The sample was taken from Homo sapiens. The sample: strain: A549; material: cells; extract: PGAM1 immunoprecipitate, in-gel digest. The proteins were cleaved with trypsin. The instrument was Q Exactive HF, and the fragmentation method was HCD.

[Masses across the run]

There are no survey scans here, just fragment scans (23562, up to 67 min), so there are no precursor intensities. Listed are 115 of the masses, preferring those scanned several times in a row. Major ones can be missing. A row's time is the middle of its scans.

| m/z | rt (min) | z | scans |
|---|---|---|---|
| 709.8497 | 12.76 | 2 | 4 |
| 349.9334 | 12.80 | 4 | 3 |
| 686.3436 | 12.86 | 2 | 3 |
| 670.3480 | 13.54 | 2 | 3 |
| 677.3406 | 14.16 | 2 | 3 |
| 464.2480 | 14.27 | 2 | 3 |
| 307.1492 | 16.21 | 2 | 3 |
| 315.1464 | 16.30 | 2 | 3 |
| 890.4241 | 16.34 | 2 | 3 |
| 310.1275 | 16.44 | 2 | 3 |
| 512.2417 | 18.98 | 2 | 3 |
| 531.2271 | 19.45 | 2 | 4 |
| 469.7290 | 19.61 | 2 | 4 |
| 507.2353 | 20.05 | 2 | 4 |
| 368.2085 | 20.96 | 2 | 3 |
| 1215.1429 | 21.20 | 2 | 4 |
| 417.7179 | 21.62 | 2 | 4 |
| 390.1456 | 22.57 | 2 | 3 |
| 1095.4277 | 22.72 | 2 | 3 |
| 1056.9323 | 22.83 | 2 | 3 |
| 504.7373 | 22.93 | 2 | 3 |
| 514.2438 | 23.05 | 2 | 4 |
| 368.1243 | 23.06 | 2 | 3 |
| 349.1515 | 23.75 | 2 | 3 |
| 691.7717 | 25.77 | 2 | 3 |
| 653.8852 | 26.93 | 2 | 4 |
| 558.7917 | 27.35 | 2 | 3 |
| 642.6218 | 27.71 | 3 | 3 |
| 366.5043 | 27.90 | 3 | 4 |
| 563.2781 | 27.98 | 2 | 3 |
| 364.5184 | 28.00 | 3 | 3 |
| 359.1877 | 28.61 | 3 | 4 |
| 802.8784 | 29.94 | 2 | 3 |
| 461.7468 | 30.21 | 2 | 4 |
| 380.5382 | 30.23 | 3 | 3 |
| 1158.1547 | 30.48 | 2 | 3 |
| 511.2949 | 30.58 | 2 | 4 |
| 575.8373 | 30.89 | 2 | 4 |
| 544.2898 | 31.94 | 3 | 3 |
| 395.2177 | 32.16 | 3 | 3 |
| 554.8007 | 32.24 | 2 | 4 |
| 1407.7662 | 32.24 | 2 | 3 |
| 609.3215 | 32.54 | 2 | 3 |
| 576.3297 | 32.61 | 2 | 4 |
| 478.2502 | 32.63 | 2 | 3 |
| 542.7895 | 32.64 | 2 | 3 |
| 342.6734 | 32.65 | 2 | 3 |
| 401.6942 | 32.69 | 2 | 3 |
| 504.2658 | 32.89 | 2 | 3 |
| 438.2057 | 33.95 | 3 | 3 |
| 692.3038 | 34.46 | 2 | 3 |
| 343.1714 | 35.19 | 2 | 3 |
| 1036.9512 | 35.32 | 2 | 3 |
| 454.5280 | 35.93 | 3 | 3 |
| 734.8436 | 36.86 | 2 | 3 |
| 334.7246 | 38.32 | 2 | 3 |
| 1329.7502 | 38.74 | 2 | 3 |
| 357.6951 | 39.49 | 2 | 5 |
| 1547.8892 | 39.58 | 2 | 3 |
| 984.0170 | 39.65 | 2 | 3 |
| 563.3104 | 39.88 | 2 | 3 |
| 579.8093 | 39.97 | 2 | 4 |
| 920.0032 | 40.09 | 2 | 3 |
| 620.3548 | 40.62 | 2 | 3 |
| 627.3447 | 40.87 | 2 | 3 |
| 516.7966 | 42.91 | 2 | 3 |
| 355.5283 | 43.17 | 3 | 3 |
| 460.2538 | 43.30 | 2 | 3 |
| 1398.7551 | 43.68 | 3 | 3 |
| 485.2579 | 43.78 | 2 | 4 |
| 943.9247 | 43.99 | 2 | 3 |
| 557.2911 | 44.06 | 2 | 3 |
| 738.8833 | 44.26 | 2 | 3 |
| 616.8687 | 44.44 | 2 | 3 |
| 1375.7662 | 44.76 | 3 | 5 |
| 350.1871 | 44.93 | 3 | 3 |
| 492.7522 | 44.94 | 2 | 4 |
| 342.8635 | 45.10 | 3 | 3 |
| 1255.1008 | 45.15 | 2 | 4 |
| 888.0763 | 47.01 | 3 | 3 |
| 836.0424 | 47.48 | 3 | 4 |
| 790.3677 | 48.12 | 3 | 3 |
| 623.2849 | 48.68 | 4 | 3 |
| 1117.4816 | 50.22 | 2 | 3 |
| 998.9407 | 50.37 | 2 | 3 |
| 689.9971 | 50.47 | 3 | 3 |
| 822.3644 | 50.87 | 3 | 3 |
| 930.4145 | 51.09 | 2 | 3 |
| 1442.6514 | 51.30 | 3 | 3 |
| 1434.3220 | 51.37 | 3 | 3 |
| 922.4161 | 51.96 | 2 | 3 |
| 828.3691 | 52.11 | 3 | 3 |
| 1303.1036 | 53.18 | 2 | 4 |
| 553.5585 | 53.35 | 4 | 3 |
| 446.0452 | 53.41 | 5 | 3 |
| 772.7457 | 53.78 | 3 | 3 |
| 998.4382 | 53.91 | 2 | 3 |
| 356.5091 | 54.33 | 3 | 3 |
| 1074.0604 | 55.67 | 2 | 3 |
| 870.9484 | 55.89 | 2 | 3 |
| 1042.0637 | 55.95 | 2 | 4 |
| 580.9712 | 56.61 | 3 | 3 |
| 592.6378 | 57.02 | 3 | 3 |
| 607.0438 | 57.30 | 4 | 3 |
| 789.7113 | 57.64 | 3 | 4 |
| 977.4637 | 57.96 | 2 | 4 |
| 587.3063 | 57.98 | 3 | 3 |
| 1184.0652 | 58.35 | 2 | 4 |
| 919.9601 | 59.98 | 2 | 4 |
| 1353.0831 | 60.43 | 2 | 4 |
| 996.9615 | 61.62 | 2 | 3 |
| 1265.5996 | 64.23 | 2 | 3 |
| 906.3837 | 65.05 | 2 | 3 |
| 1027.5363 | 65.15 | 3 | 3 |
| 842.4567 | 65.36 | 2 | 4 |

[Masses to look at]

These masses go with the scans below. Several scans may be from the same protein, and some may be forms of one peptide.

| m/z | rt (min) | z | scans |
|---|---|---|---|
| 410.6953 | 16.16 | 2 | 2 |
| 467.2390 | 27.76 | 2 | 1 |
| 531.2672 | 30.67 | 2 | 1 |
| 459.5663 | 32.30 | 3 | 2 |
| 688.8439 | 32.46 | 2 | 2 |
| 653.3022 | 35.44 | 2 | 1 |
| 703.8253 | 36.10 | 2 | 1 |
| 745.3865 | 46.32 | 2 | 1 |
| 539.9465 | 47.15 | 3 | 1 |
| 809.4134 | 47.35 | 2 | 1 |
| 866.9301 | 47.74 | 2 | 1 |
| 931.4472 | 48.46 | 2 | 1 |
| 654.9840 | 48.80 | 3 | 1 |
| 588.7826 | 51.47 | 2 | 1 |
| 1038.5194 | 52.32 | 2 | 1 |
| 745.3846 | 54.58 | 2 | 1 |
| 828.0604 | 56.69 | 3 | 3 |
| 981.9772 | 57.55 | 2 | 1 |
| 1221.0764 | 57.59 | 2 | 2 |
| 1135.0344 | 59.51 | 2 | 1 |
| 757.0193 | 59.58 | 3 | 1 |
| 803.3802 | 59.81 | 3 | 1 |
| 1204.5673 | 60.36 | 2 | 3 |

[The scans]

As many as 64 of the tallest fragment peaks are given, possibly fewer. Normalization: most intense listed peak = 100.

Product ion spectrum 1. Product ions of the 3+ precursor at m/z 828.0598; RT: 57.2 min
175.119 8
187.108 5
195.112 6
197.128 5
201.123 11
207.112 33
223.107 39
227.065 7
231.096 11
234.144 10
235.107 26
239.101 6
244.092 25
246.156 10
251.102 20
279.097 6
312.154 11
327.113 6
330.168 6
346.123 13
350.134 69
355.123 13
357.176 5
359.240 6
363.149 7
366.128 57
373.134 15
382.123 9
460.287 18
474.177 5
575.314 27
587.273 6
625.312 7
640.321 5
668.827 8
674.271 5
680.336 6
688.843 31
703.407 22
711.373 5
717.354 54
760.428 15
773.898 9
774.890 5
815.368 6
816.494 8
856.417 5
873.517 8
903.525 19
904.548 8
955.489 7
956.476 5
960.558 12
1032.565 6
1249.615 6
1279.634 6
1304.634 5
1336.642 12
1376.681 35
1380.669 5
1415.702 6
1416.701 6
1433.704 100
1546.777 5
Ion assignments: y1+ (175.12); SL internal (201.12); a2+ (207.11); TE internal (231.10); b2+ (235.11); DQ internal (244.09); y2+ (246.16); DLT-H2O internal (312.15); DLT internal (330.17); TED internal (346.12); b3+ (350.13); EDQ-H2O internal (355.12); DQL internal (357.18); y3+ (359.24); EDQ internal (373.13); y4+ (460.29); y5+ (575.31); y10++ (625.31); y11++ (668.83); y12++ (717.35); y6+ (760.43); y13++ (773.90); y7+ (873.52); y10+ (1249.62); y11+ (1336.64); y12-H2O+ (1415.70); y12-H2O+ M+1 (1416.70); y12+ (1433.70); y13+ (1546.78)
Candidates, best first:
- YADLTEDQLPSC[Carbamidomethyl]ESLK[Carbamidomethyl]DTIAR (40%)
- YADLTEDQLPSC[Carbamidomethyl]E[Carbamidomethyl]SLKDTIAR (30%)
Too few site-determining ions to place the modification firmly.
Protein: Phosphoglycerate mutase 1 (PGAM1, P18669), if the peptide is right

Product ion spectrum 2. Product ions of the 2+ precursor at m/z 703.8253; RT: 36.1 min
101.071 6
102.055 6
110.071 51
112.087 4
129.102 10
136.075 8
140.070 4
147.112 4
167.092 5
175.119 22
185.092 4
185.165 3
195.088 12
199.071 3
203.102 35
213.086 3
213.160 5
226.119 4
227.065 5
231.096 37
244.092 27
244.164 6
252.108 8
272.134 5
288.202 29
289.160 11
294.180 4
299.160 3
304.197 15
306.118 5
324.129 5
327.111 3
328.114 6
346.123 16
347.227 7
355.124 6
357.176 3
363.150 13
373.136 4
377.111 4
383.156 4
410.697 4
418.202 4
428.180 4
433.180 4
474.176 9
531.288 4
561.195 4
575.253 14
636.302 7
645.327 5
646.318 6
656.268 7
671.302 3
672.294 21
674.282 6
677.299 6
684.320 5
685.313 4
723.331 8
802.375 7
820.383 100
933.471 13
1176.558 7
Ion assignments: immonium Q (101.07); immonium E (102.06); y1-H2O+ (129.10); y1+ (147.11); PS internal (185.09); a2+ (203.10); b2-H2O+ (213.09); b2+ (231.10); DQ internal (244.09); b3-H2O+ (328.11); b3+ (346.12); y3+ (347.23); EDQ-H2O internal (355.12); DQL internal (357.18); EDQ internal (373.14); SC[Carbamidomethyl]E internal (377.11); y7++ (410.70); b4+ (474.18); PSC[Carbamidomethyl]ES internal (561.20); y5+ (636.30); PSC[Carbamidomethyl]ESL internal (674.28); b6+ (684.32); y6+ (723.33); y7-H2O+ (802.38); y7+ (820.38); y8+ (933.47); y10+ (1176.56)
Candidates, best first:
- TEDQLPSC[Carbamidomethyl]ESLK (99%)
Protein: Phosphoglycerate mutase 1 (PGAM1, P18669)

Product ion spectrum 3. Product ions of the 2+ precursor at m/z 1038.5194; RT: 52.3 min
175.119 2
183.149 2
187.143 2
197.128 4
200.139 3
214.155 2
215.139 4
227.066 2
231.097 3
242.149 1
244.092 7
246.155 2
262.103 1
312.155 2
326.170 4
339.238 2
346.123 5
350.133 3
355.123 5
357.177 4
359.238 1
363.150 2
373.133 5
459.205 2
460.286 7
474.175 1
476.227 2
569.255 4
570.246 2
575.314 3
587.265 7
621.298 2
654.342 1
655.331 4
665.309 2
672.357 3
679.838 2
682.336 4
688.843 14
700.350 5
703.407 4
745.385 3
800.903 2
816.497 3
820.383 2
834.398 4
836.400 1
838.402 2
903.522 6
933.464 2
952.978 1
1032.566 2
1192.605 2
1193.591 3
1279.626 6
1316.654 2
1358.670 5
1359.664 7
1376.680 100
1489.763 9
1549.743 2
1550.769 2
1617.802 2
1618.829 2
Against scan 2, this peptide measures about 669.39 Da heavier. Moved by the same mass, divided by the ion's charge: that scan's y1+ to 816.50 (y7+ here), y7+ to 1489.76 (y13+ here), y7++ to 745.39 (y13++ here).
Ion assignments: y1+ (175.12); a2+ (187.14); b2-H2O+ (197.13); QL-CO internal (214.16); b2+ (215.14); TE internal (231.10); QL internal (242.15); DQ internal (244.09); y2+ (246.16); b3-H2O+ (326.17); TED internal (346.12); EDQ-H2O internal (355.12); DQL internal (357.18); y3+ (359.24); EDQ internal (373.13); b4+ (459.21); y4+ (460.29); b5-H2O+ (569.26); y5+ (575.31); b5+ (587.27); a6+ (672.36); y12-H2O++ (679.84); b6-H2O+ (682.34); y12++ (688.84); b6+ (700.35); y6+ (703.41); y13++ (745.39); y14-NH3++ (800.90); y7+ (816.50); y8+ (903.52); y9+ (1032.57); y10+ (1192.61); y11+ (1279.63); y12-H2O+ (1358.67); y12-NH3+ (1359.66); y12+ (1376.68); y13+ (1489.76)
Candidates, best first:
- LTEDQLPSC[Carbamidomethyl]ESLKDTIAR (99%)
Protein: Phosphoglycerate mutase 1 (PGAM1, P18669)

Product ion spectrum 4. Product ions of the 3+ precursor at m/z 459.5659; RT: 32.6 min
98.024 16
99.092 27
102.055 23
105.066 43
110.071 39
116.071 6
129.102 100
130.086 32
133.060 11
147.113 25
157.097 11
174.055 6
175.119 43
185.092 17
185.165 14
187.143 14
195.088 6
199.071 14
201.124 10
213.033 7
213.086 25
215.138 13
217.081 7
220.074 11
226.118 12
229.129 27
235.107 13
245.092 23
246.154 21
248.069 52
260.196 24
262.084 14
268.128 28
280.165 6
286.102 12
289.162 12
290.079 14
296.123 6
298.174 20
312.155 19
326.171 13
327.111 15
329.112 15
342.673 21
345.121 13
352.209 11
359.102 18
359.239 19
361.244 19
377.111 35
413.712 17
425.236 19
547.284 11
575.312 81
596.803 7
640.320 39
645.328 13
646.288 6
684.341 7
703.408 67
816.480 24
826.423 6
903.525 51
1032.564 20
Relative to scan 3, the neutral mass is about 699.35 Da lighter. The peaks in common include scan 3's y1+, y2+, y3+, y5+, y6+, y8+ and y9+.
Ion assignments: immonium E (102.06); a2+ (157.10); y1+ (175.12); b2+ (185.09); y2-NH3+ (229.13); y2+ (246.15); b3-H2O+ (327.11); b3+ (345.12); y6++ (352.21); SC[Carbamidomethyl]E-H2O internal (359.10); y3+ (359.24); SC[Carbamidomethyl]E internal (377.11); y5+ (575.31); y10++ (596.80); y11++ (640.32); y6+ (703.41); y8+ (903.53); y9+ (1032.56)
Candidates, best first:
- PSC[Carbamidomethyl]ESLKDTIAR (99%)
Protein: Phosphoglycerate mutase 1 (PGAM1, P18669)

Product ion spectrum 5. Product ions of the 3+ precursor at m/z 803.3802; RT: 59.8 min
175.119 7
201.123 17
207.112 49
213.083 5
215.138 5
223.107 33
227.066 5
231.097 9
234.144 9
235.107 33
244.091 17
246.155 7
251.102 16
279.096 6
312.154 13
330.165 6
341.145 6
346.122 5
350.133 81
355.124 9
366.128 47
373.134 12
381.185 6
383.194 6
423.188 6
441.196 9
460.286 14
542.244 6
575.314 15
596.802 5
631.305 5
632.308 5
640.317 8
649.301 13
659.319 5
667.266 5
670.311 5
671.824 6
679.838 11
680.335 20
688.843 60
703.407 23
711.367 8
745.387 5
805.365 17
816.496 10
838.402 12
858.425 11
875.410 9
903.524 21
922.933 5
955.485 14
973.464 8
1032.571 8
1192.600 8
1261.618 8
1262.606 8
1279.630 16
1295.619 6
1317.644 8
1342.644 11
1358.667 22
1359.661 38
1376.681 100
Relative to scan 3, this peptide measures about 332.09 Da heavier. The peaks in common include that scan's y7+, y8+, y9+, y10+, y11+, y12+, y12++ and y13++.
Ion assignments: y1+ (175.12); SL internal (201.12); a2+ (207.11); LT internal (215.14); DQ[Ammonia-loss] internal (227.07); TE internal (231.10); b2+ (235.11); y2+ (246.16); DLT-H2O internal (312.15); DLT internal (330.17); TED internal (346.12); b3+ (350.13); y4+ (460.29); y5+ (575.31); y10++ (596.80); y11-H2O++ (631.31); y11++ (640.32); y12-H2O++ (679.84); y12-NH3++ (680.34); y12++ (688.84); y6+ (703.41); y13++ (745.39); y7+ (816.50); y15++ (858.43); y8+ (903.52); y16++ (922.93); y17++ (973.46); y9+ (1032.57); y10+ (1192.60); y11-H2O+ (1261.62); y11-NH3+ (1262.61); y11+ (1279.63); y12-H2O+ (1358.67); y12-NH3+ (1359.66); y12+ (1376.68)
Candidates, best first:
- YADLTEDQ[Ammonia-loss]LPSC[Carbamidomethyl]ESLKDTIAR (75%)
Protein: Phosphoglycerate mutase 1 (PGAM1, P18669), if the peptide is right

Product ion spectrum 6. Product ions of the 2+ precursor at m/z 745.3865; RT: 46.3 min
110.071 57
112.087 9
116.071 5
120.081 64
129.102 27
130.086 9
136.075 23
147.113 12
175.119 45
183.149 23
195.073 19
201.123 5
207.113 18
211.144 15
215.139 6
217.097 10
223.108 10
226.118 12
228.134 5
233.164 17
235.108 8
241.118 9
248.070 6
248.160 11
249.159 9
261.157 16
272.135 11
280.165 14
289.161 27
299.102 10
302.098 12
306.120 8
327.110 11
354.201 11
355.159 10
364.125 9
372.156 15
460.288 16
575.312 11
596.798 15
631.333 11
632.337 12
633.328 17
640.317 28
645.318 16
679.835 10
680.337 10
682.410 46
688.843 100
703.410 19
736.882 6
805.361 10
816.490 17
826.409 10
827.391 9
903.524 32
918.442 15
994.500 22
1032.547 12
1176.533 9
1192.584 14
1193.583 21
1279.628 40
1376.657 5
Relative to scan 4, this peptide measures about 113.08 Da heavier. Shared peaks include that scan's y1+, y5+, y6+, y8+, y10++ and y11++.
Ion assignments: immonium R-NH3 (112.09); y1+ (175.12); a2+ (183.15); b2+ (211.14); b3-H2O+ (280.17); y4+ (460.29); y5+ (575.31); y10++ (596.80); y11++ (640.32); y12-H2O++ (679.84); y12-NH3++ (680.34); y12++ (688.84); y6+ (703.41); y7+ (816.49); y8+ (903.52); y10+ (1192.58); y11+ (1279.63)
Candidates, best first:
- LPSC[Carbamidomethyl]ESLKDTIAR (99%)
Protein: Phosphoglycerate mutase 1 (PGAM1, P18669)

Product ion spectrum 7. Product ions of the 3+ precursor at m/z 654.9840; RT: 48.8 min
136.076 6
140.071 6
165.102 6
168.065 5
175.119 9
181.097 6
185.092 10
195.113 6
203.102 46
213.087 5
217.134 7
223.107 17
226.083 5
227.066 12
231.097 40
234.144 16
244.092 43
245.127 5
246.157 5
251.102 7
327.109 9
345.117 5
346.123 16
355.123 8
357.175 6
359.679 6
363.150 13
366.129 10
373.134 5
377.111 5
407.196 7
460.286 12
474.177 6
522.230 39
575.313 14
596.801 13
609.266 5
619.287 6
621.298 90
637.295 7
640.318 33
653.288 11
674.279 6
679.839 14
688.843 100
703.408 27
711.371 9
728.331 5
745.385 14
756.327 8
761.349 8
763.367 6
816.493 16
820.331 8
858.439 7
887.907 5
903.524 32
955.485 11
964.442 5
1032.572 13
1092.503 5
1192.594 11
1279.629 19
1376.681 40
Compared with scan 3, the neutral mass is about 113.09 Da lighter. The peaks in common include scan 3's y7+, y8+, y9+, y10+, y11+, y12+, y12++ and y13++. Moved by the same mass: scan 3's b5+ to 474.18 (b4+ here).
Ion assignments: y1+ (175.12); PS internal (185.09); a2+ (203.10); b2-H2O+ (213.09); b2+ (231.10); DQ internal (244.09); y2+ (246.16); b3+ (346.12); EDQ-H2O internal (355.12); DQL internal (357.18); EDQ internal (373.13); SC[Carbamidomethyl]E internal (377.11); y4+ (460.29); b4+ (474.18); y5+ (575.31); y10++ (596.80); y16+++ (621.30); y11++ (640.32); PSC[Carbamidomethyl]ESL internal (674.28); y12-H2O++ (679.84); y12++ (688.84); y6+ (703.41); y13++ (745.39); y7+ (816.49); y8+ (903.52); y9+ (1032.57); y10+ (1192.59); y11+ (1279.63); y12+ (1376.68)
Candidates, best first:
- TEDQLPSC[Carbamidomethyl]ESLKDTIAR (99%)
Protein: Phosphoglycerate mutase 1 (PGAM1, P18669)

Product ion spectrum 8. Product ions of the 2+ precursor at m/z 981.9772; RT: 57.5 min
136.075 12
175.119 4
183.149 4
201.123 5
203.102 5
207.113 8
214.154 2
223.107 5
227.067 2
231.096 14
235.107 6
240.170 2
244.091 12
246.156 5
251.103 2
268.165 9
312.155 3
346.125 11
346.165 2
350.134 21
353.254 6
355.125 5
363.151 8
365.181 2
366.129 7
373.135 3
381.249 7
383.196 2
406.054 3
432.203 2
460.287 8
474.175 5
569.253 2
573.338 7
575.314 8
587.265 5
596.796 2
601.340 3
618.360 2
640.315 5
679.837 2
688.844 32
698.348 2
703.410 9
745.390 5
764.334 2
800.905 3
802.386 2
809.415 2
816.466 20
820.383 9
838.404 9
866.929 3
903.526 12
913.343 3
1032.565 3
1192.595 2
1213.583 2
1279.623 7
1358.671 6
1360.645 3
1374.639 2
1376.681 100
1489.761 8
The same neutral mass as scan 7, at another charge, but 9 min later. Shared peaks include scan 7's y9+, y10+, y10++, y11+, y11++, y12+, y12++ and y13++.
Ion assignments: y1+ (175.12); SL internal (201.12); a2+ (203.10); b2+ (231.10); DQ internal (244.09); y2+ (246.16); b3+ (346.13); EDQ-H2O internal (355.13); EDQ internal (373.14); y4+ (460.29); b5-H2O+ (569.25); y5+ (575.31); b5+ (587.27); y10++ (596.80); y11++ (640.32); y12-H2O++ (679.84); y12++ (688.84); y6+ (703.41); y13++ (745.39); y14-NH3++ (800.91); y14++ (809.42); y15++ (866.93); y8+ (903.53); y9+ (1032.57); y10+ (1192.60); y11+ (1279.62); y12-H2O+ (1358.67); y12+ (1376.68); y13+ (1489.76)
Candidates, best first:
- TEDQLPSC[Carbamidomethyl]ESLKDTIAR (99%)
Protein: Phosphoglycerate mutase 1 (PGAM1, P18669)

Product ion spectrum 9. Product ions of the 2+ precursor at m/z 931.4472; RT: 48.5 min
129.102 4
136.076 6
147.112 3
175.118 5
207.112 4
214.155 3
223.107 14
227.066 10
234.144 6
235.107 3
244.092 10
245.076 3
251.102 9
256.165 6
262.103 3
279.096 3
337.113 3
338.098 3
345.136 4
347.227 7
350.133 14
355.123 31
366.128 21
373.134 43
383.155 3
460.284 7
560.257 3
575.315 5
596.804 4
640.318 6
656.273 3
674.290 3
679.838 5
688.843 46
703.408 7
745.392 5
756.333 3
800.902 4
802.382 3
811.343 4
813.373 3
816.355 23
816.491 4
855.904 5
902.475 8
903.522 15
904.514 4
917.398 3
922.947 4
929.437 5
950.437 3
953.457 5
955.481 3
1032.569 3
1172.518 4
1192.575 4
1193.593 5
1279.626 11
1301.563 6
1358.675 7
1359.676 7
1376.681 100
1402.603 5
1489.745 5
Compared with scan 7, the neutral mass is about 101.05 Da lighter. The peaks in common include scan 7's y8+, y9+, y10++, y11+, y11++, y12+, y12++ and y13++. Shifted by that mass: that scan's b3+ to 245.08 (b2+ here), b4+ to 373.13 (b3+ here).
Ion assignments: y1+ (175.12); b2-H2O+ (227.07); DQ internal (244.09); b2+ (245.08); a3+ (345.14); b3-H2O+ (355.12); b3+ (373.13); y4+ (460.28); y5+ (575.32); y10++ (596.80); y11++ (640.32); y12-H2O++ (679.84); y12++ (688.84); y6+ (703.41); y13++ (745.39); y14-NH3++ (800.90); y7+ (816.49); y8+ (903.52); y9+ (1032.57); y11+ (1279.63); y12-H2O+ (1358.68); y12-H2O+ M+1 (1359.68); y12+ (1376.68); b12+ (1402.60)
Candidates, best first:
- EDQLPSC[Carbamidomethyl]ESLKDTIAR (99%)
Protein: Phosphoglycerate mutase 1 (PGAM1, P18669)

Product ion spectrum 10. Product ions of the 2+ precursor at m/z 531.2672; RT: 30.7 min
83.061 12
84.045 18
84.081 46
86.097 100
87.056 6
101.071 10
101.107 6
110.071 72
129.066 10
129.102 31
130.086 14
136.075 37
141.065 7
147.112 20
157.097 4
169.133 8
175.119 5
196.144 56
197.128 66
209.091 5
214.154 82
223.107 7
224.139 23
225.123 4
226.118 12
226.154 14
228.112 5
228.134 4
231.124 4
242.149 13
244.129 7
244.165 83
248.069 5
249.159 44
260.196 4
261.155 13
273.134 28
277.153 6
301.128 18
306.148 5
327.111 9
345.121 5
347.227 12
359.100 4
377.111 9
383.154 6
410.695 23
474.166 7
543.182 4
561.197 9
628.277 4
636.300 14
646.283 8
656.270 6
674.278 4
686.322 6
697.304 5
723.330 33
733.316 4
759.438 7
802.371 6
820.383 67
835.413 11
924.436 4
Against scan 2, this peptide measures about 345.12 Da lighter. Recurring here: scan 2's y1+, y3+, y5+, y6+, y7+ and y7++.
Ion assignments: immonium E-H2O (84.05); immonium K-NH3 (84.08); immonium L/I (86.10); a1+ (101.07); immonium K (101.11); y1-H2O+ (129.10); y1-NH3+ (130.09); y1+ (147.11); a2+ (214.15); b2-H2O+ (224.14); b2-NH3+ (225.12); b2+ (242.15); y2+ (260.20); PSC[Carbamidomethyl]-H2O internal (327.11); PSC[Carbamidomethyl] internal (345.12); y3+ (347.23); SC[Carbamidomethyl]E-H2O internal (359.10); SC[Carbamidomethyl]E internal (377.11); y7++ (410.70); PSC[Carbamidomethyl]E internal (474.17); PSC[Carbamidomethyl]ES internal (561.20); y5+ (636.30); PSC[Carbamidomethyl]ESL internal (674.28); y6+ (723.33); y7-H2O+ (802.37); y7+ (820.38)
Candidates, best first:
- QLPSC[Carbamidomethyl]ESLK (99%)
Protein: Phosphoglycerate mutase 1 (PGAM1, P18669)

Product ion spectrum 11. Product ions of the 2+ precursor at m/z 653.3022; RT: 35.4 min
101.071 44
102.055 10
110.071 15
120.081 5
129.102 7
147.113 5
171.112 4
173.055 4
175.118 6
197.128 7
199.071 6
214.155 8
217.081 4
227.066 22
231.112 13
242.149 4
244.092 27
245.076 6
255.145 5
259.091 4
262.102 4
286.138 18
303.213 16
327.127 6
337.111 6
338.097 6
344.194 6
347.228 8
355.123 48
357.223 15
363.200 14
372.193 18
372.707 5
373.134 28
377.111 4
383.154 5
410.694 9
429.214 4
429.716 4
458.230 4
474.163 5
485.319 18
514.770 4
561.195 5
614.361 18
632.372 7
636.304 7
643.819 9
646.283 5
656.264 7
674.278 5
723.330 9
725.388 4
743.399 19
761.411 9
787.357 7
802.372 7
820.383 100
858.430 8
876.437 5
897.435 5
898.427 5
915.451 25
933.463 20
Compared with scan 2, the neutral mass is about 101.05 Da lighter. The peaks in common include that scan's y1+, y3+, y5+, y6+, y7+, y7++ and y8+. Shifted by that mass: scan 2's b3+ to 245.08 (b2+ here), b4+ to 373.13 (b3+ here).
Ion assignments: immonium Q (101.07); a1+ (102.06); y1-H2O+ (129.10); y1+ (147.11); QL-CO internal (214.16); a2+ (217.08); b2-H2O+ (227.07); QL internal (242.15); DQ internal (244.09); b2+ (245.08); y3+ (347.23); b3-H2O+ (355.12); b3+ (373.13); SC[Carbamidomethyl]E internal (377.11); y7++ (410.69); y8-H2O++ (458.23); PSC[Carbamidomethyl]E internal (474.16); PSC[Carbamidomethyl]ES internal (561.20); y5+ (636.30); PSC[Carbamidomethyl]ESL internal (674.28); y6+ (723.33); y7-H2O+ (802.37); y7+ (820.38); y8-H2O+ (915.45); y8+ (933.46)
Candidates, best first:
- EDQLPSC[Carbamidomethyl]ESLK (99%)
Protein: Phosphoglycerate mutase 1 (PGAM1, P18669)

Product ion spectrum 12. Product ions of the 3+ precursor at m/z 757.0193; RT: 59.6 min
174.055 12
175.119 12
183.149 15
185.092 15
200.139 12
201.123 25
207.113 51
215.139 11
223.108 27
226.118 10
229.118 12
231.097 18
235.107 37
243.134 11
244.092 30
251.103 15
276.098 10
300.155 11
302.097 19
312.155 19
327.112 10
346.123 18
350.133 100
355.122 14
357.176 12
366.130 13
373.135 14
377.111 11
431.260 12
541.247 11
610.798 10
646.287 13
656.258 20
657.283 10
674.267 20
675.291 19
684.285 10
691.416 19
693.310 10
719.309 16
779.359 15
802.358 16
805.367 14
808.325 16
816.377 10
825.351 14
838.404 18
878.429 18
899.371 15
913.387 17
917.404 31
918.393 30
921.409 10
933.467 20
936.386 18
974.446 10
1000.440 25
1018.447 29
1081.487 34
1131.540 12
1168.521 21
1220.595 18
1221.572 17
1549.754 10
Ion assignments: a2+ (207.11); b2+ (235.11); ADL internal (300.16); TED internal (346.12); b3+ (350.13); EDQ-H2O internal (355.12); DQL internal (357.18); EDQ internal (373.14); SC[Carbamidomethyl]E internal (377.11); y11++ (610.80); b6-H2O+ (675.29); b6+ (693.31); b7+ (808.33); b16-NH3++ (917.40); b8-H2O+ (918.39); b8+ (936.39); b17-H2O++ (974.45); b19-H2O++ (1081.49); y11+ (1220.60)
Candidates, best first:
- YADLTEDQLPSC[Carbamidomethyl]ESLKDTIA (80%)
Protein: Phosphoglycerate mutase 1 (PGAM1, P18669), if the peptide is right

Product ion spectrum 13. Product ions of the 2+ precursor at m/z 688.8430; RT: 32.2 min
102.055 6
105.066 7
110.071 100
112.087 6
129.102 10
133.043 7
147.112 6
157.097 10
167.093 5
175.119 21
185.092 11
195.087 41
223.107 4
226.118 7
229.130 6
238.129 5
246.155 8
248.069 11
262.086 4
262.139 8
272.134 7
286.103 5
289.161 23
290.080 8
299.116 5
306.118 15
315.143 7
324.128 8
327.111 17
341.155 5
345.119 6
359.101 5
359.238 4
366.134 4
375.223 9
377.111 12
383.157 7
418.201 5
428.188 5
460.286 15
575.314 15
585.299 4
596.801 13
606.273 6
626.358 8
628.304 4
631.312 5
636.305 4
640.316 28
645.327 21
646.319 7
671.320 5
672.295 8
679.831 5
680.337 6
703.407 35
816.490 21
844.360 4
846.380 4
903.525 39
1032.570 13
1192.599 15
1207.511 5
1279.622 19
Same neutral mass as scan 4, in a different charge state and at about the same time. Shared peaks include scan 4's y2+, y3+, y5+, y6+, y8+, y9+, y10++ and y11++.
Ion assignments: immonium E (102.06); immonium R-NH3 (112.09); immonium C(cam) (133.04); a2+ (157.10); y1+ (175.12); b2+ (185.09); y2-NH3+ (229.13); y2+ (246.16); SC[Carbamidomethyl] internal (248.07); C[Carbamidomethyl]E-CO internal (262.09); C[Carbamidomethyl]E internal (290.08); b3-H2O+ (327.11); b3+ (345.12); SC[Carbamidomethyl]E-H2O internal (359.10); y3+ (359.24); SC[Carbamidomethyl]E internal (377.11); y4+ (460.29); y5+ (575.31); y10++ (596.80); y11-H2O++ (631.31); y11++ (640.32); p-H2O++ (679.83); p-NH3++ (680.34); y6+ (703.41); y7+ (816.49); y8+ (903.53); y9+ (1032.57); y10+ (1192.60); y11+ (1279.62)
Candidates, best first:
- PSC[Carbamidomethyl]ESLKDTIAR (99%)
Protein: Phosphoglycerate mutase 1 (PGAM1, P18669)

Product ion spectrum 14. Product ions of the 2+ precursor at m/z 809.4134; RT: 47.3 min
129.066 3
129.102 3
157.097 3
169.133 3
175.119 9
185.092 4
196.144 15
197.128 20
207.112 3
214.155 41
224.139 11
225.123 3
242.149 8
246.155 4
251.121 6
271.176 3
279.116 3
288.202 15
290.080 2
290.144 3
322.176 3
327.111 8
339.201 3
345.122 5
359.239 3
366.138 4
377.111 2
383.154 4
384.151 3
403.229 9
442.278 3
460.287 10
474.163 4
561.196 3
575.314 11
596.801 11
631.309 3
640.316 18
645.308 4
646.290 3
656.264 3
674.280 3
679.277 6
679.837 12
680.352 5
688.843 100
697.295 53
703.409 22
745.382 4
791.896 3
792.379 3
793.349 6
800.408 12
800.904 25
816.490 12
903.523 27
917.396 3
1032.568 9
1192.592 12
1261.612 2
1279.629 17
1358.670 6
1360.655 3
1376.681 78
Compared with scan 6, this peptide measures about 128.05 Da heavier. Shared peaks include that scan's y6+, y7+, y8+, y10+, y10++, y11+, y11++ and y12++. Moved by the same mass: scan 6's b2+ to 339.20 (b3+ here).
Ion assignments: PS-CO internal (157.10); y1+ (175.12); PS internal (185.09); a2+ (214.16); b2-H2O+ (224.14); b2-NH3+ (225.12); b2+ (242.15); y2+ (246.16); C[Carbamidomethyl]E internal (290.08); b3-NH3+ (322.18); PSC[Carbamidomethyl]-H2O internal (327.11); b3+ (339.20); PSC[Carbamidomethyl] internal (345.12); y3+ (359.24); SC[Carbamidomethyl]E internal (377.11); y4-H2O+ (442.28); y4+ (460.29); PSC[Carbamidomethyl]E internal (474.16); PSC[Carbamidomethyl]ES internal (561.20); y5+ (575.31); y10++ (596.80); y11-H2O++ (631.31); y11++ (640.32); PSC[Carbamidomethyl]ESL internal (674.28); y12-H2O++ (679.84); y12++ (688.84); b6-H2O+ (697.30); y6+ (703.41); y13++ (745.38); p-H2O++ (800.41); p-NH3++ (800.90); y7+ (816.49); y8+ (903.52); y9+ (1032.57); y10+ (1192.59); y11-H2O+ (1261.61); y11+ (1279.63); y12-H2O+ (1358.67); y12+ (1376.68)
Candidates, best first:
- QLPSC[Carbamidomethyl]ESLKDTIAR (99%)
Protein: Phosphoglycerate mutase 1 (PGAM1, P18669)

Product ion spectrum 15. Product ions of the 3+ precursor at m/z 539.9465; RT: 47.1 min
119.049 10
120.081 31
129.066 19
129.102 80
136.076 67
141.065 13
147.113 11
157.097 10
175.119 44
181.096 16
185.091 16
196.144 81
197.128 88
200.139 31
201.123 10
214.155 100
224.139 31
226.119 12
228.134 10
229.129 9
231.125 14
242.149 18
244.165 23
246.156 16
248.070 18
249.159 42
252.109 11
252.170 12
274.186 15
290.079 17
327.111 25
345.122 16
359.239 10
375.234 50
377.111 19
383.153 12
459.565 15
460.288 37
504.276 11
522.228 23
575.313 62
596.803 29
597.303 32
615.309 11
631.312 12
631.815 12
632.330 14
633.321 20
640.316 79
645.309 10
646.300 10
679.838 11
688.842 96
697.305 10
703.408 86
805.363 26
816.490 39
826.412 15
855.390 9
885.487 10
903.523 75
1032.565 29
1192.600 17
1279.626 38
The same neutral mass as scan 14, in a different charge state and at about the same time. The peaks in common include that scan's y7+, y8+, y9+, y10+, y10++, y11+, y11++ and y12++.
Ion assignments: PS-CO internal (157.10); y1+ (175.12); PS internal (185.09); SL internal (201.12); a2+ (214.16); b2-H2O+ (224.14); y2-NH3+ (229.13); b2+ (242.15); y2+ (246.16); SC[Carbamidomethyl] internal (248.07); C[Carbamidomethyl]E internal (290.08); PSC[Carbamidomethyl]-H2O internal (327.11); PSC[Carbamidomethyl] internal (345.12); y3+ (359.24); SC[Carbamidomethyl]E internal (377.11); y12+++ (459.57); y4+ (460.29); y5+ (575.31); y10++ (596.80); y10++ M+1 (597.30); y11-H2O++ (631.31); y11-H2O++ M+1 (631.82); y11++ (640.32); y12-H2O++ (679.84); y12++ (688.84); y6+ (703.41); y7+ (816.49); y8+ (903.52); y9+ (1032.57); y10+ (1192.60); y11+ (1279.63)
Candidates, best first:
- QLPSC[Carbamidomethyl]ESLKDTIAR (99%)
Protein: Phosphoglycerate mutase 1 (PGAM1, P18669)

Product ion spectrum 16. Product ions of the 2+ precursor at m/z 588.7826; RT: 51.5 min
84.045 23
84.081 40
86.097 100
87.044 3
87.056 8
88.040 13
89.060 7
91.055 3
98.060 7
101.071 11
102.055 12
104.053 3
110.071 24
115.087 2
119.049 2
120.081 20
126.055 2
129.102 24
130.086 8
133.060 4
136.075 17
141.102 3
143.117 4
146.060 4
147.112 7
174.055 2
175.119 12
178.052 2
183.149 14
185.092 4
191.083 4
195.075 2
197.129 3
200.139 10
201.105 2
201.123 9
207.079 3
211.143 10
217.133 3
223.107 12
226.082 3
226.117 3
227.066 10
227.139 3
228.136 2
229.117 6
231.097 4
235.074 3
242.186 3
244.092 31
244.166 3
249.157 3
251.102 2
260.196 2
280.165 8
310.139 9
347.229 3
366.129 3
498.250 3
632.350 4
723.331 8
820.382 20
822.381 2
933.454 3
Compared with scan 10, the neutral mass is about 115.03 Da heavier. Shared peaks include scan 10's y1+, y2+, y3+, y6+ and y7+.
Ion assignments: immonium E-H2O (84.05); immonium K-NH3 (84.08); immonium L/I (86.10); a1+ (88.04); immonium Q (101.07); immonium E (102.06); y1-H2O+ (129.10); y1-NH3+ (130.09); y1+ (147.11); b2-H2O+ (226.08); b2-NH3+ (227.07); y2-H2O+ (242.19); b2+ (244.09); y2+ (260.20); y5-NH3++ (310.14); y3+ (347.23); y6+ (723.33); y7+ (820.38)
Candidates, best first:
- DQLPSC[Carbamidomethyl]ESLK (99%)
Protein: Phosphoglycerate mutase 1 (PGAM1, P18669)

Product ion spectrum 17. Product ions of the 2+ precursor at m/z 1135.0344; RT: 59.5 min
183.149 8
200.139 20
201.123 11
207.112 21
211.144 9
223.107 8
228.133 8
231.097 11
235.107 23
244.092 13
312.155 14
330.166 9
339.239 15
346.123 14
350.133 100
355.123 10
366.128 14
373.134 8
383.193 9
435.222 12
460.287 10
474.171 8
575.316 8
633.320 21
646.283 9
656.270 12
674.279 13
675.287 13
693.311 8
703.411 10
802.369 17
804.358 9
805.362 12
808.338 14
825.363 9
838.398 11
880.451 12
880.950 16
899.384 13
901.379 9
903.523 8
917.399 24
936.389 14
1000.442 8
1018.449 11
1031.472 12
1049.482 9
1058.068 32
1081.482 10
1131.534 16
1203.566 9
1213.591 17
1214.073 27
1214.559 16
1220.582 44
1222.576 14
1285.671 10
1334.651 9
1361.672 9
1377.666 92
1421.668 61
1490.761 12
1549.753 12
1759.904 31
Ion assignments: a2+ (207.11); b2+ (235.11); DLT-H2O internal (312.16); DLT internal (330.17); TED internal (346.12); b3+ (350.13); EDQ-H2O internal (355.12); EDQ internal (373.13); PSC[Carbamidomethyl]ESL internal (674.28); b6-H2O+ (675.29); b6+ (693.31); b7+ (808.34); b16-NH3++ (917.40); b8+ (936.39); b9-H2O+ (1031.47); b9+ (1049.48); b19-H2O++ (1081.48); y11-NH3+ (1203.57); y11+ (1220.58)
Candidates, best first:
- YADLTEDQLPSC[Carbamidomethyl]ESLKDTIA (90%)
Protein: Phosphoglycerate mutase 1 (PGAM1, P18669)

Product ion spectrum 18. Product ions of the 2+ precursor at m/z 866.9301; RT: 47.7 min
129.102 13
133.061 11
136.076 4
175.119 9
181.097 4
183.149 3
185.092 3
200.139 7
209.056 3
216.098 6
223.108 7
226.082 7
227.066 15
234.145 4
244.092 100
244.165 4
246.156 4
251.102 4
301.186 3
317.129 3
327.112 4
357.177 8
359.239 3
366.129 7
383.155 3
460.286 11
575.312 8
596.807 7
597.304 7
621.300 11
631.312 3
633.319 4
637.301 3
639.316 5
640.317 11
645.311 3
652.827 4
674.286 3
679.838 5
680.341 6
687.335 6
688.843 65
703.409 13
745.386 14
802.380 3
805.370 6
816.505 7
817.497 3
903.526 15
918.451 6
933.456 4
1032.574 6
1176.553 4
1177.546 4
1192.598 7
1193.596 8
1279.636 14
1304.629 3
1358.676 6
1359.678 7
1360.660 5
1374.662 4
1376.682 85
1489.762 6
Compared with scan 15, the neutral mass is about 115.03 Da heavier. Shared peaks include that scan's y6+, y8+, y9+, y10+, y10++, y11+, y11++ and y12++. Shifted by that mass: that scan's b2+ to 357.18 (b3+ here).
Ion assignments: y1+ (175.12); PS internal (185.09); a2+ (216.10); b2-H2O+ (226.08); b2-NH3+ (227.07); b2+ (244.09); y2+ (246.16); b3+ (357.18); y3+ (359.24); y4+ (460.29); y5+ (575.31); y10++ (596.81); y10++ M+1 (597.30); y11-H2O++ (631.31); y11++ (640.32); y12-H2O++ (679.84); y12-NH3++ (680.34); y12++ (688.84); y6+ (703.41); y13++ (745.39); y8+ (903.53); y9+ (1032.57); y10+ (1192.60); y10+ M+1 (1193.60); y11+ (1279.64); y12-H2O+ (1358.68); y12-H2O+ M+1 (1359.68); y12+ (1376.68); y13+ (1489.76)
Candidates, best first:
- DQLPSC[Carbamidomethyl]ESLKDTIAR (99%)
Protein: Phosphoglycerate mutase 1 (PGAM1, P18669)

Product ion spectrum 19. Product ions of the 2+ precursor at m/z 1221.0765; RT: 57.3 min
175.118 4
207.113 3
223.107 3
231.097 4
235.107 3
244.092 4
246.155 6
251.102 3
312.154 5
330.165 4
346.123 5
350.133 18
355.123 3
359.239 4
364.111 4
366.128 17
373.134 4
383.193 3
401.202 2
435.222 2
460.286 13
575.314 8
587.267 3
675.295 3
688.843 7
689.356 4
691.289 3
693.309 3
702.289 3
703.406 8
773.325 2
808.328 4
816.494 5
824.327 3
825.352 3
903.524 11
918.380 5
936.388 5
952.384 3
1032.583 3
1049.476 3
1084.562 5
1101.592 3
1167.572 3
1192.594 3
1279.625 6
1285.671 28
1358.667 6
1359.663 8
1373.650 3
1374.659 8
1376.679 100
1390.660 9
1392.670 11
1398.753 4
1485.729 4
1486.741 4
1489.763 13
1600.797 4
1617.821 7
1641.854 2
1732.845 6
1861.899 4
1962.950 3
Ion assignments: no ion series assigned
Candidates, best first: no confident match

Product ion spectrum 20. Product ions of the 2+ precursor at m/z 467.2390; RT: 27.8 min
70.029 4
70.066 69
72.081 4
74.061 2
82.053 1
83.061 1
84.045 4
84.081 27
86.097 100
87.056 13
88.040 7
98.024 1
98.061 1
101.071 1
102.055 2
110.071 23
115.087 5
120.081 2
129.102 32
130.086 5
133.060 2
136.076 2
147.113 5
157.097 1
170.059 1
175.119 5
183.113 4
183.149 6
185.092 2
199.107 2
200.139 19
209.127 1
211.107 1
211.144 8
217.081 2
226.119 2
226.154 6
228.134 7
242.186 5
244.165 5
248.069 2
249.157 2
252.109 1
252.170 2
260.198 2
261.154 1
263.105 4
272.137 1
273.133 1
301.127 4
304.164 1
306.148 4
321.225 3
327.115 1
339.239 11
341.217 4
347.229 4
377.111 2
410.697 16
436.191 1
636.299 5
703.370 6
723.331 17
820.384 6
Relative to scan 10, the neutral mass is about 128.06 Da lighter. Shared peaks include that scan's y1+, y2+, y3+, y5+, y6+, y7+ and y7++.
Ion assignments: immonium P (70.07); immonium E-H2O (84.05); immonium K-NH3 (84.08); immonium L/I (86.10); immonium E (102.06); y1-H2O+ (129.10); y1-NH3+ (130.09); y1+ (147.11); PS-CO internal (157.10); a2+ (183.15); PS internal (185.09); b2+ (211.14); ES internal (217.08); y2-H2O+ (242.19); SC[Carbamidomethyl] internal (248.07); y2+ (260.20); y3+ (347.23); SC[Carbamidomethyl]E internal (377.11); y7++ (410.70); y5+ (636.30); y6+ (723.33); y7+ (820.38)
Candidates, best first:
- LPSC[Carbamidomethyl]ESLK (99%)
Protein: Phosphoglycerate mutase 1 (PGAM1, P18669)

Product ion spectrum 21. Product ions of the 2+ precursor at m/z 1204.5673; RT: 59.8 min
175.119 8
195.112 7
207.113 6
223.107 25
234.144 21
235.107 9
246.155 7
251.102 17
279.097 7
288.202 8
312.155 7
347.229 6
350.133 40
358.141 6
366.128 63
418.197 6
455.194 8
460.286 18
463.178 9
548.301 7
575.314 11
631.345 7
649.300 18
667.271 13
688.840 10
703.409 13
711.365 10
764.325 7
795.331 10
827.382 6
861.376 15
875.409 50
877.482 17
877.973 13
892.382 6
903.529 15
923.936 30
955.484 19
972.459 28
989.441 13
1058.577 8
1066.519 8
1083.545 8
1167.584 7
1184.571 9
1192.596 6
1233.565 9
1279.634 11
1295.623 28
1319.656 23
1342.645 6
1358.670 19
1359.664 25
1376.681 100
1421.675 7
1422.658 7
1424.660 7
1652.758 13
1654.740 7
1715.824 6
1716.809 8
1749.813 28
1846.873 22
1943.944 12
Against scan 3, the neutral mass is about 332.10 Da heavier. Shared peaks include scan 3's y4+, y5+, y6+, y8+, y10+, y11+, y12+ and y12++.
Ion assignments: y1+ (175.12); a2+ (207.11); b2+ (235.11); y2+ (246.16); b3+ (350.13); y4+ (460.29); y5+ (575.31); y12++ (688.84); y6+ (703.41); y8+ (903.53); y10+ (1192.60); y11+ (1279.63); y12-H2O+ (1358.67); y12-NH3+ (1359.66); y12+ (1376.68); y15+ (1715.82)
Candidates, best first:
- YADLTEDQ[Ammonia-loss]LPSC[Carbamidomethyl]ESLKDTIAR (70%)
Protein: Phosphoglycerate mutase 1 (PGAM1, P18669), if the peptide is right

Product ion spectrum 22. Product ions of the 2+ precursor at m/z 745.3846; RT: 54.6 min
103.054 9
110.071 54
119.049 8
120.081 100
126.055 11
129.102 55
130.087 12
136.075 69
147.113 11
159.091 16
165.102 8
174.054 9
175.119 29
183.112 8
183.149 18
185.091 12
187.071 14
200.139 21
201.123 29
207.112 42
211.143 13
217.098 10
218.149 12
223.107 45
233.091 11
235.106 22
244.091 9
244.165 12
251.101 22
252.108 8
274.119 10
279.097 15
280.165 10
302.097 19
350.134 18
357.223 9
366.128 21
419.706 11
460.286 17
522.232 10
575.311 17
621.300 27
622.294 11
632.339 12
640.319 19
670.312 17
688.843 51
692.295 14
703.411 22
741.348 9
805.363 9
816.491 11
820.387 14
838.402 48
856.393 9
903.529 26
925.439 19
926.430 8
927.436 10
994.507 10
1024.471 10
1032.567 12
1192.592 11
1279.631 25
Same precursor as scan 6, but 8 min later. Recurring here: scan 6's y5+, y6+, y7+, y8+, y10+, y11+, y11++ and y12++.
Ion assignments: y1+ (175.12); a2+ (183.15); b2+ (211.14); b3-H2O+ (280.17); y4+ (460.29); y5+ (575.31); y11++ (640.32); y12++ (688.84); y6+ (703.41); y7+ (816.49); y8+ (903.53); y9+ (1032.57); y10+ (1192.59); y11+ (1279.63)
Candidates, best first:
- LPSC[Carbamidomethyl]ESLKDTIAR (99%)
Protein: Phosphoglycerate mutase 1 (PGAM1, P18669)

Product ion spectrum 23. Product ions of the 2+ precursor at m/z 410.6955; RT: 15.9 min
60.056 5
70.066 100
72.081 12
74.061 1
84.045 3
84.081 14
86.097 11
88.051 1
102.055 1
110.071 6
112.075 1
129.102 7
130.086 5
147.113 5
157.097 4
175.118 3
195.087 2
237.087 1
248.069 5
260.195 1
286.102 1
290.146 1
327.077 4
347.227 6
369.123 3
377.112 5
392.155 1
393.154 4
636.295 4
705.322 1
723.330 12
Compared with scan 20, the neutral mass is about 113.09 Da lighter. Shared peaks include that scan's y1+, y2+, y3+, y5+ and y6+.
Ion assignments: immonium P (70.07); immonium E-H2O (84.05); immonium K-NH3 (84.08); immonium L/I (86.10); immonium E (102.06); y1-H2O+ (129.10); y1-NH3+ (130.09); y1+ (147.11); a2+ (157.10); SC[Carbamidomethyl] internal (248.07); y2+ (260.20); y3+ (347.23); SC[Carbamidomethyl]E internal (377.11); y5+ (636.30); y6-H2O+ (705.32); y6+ (723.33)
Candidates, best first:
- PSC[Carbamidomethyl]ESLK (99%)
Protein: Phosphoglycerate mutase 1 (PGAM1, P18669)

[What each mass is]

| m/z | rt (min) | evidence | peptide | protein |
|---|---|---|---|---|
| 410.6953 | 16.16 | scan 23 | PSC[Carbamidomethyl]ESLK | PGAM1 |
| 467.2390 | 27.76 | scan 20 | LPSC[Carbamidomethyl]ESLK | PGAM1 |
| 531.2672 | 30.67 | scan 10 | QLPSC[Carbamidomethyl]ESLK | PGAM1 |
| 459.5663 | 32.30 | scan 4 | PSC[Carbamidomethyl]ESLKDTIAR | PGAM1 |
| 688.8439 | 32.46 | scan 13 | PSC[Carbamidomethyl]ESLKDTIAR | PGAM1 |
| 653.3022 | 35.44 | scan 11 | EDQLPSC[Carbamidomethyl]ESLK | PGAM1 |
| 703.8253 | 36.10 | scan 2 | TEDQLPSC[Carbamidomethyl]ESLK | PGAM1 |
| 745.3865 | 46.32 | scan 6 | LPSC[Carbamidomethyl]ESLKDTIAR | PGAM1 |
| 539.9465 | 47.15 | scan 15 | QLPSC[Carbamidomethyl]ESLKDTIAR | PGAM1 |
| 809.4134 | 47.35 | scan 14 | QLPSC[Carbamidomethyl]ESLKDTIAR | PGAM1 |
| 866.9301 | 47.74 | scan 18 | DQLPSC[Carbamidomethyl]ESLKDTIAR | PGAM1 |
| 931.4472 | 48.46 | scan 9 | EDQLPSC[Carbamidomethyl]ESLKDTIAR | PGAM1 |
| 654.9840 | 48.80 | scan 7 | TEDQLPSC[Carbamidomethyl]ESLKDTIAR | PGAM1 |
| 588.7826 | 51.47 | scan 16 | DQLPSC[Carbamidomethyl]ESLK | PGAM1 |
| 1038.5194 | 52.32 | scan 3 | LTEDQLPSC[Carbamidomethyl]ESLKDTIAR | PGAM1 |
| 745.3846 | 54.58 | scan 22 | LPSC[Carbamidomethyl]ESLKDTIAR | PGAM1 |
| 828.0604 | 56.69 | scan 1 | YADLTEDQLPSC[Carbamidomethyl]ESLK[Carbamidomethyl]DTIAR (only a guess) | PGAM1, if the peptide is right |
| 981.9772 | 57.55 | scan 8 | TEDQLPSC[Carbamidomethyl]ESLKDTIAR | PGAM1 |
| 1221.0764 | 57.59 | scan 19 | unassigned | - |
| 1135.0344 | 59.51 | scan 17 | YADLTEDQLPSC[Carbamidomethyl]ESLKDTIA | PGAM1 |
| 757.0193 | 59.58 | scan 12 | YADLTEDQLPSC[Carbamidomethyl]ESLKDTIA (uncertain) | PGAM1, if the peptide is right |
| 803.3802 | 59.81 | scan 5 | YADLTEDQ[Ammonia-loss]LPSC[Carbamidomethyl]ESLKDTIAR (uncertain) | PGAM1, if the peptide is right |
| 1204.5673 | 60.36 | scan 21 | YADLTEDQ[Ammonia-loss]LPSC[Carbamidomethyl]ESLKDTIAR (uncertain) | PGAM1, if the peptide is right |

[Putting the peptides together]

- Scans 2, 3, 4, 6, 7, 8, 9, 10, 11, 13, 14, 15, 16, 17, 18, 20, 22 and 23: 14 peptides of Phosphoglycerate mutase 1 (PGAM1, P18669). These scans cover residues 142-162 of its 254 residues. Scans 1, 5, 12 and 21 may belong here too.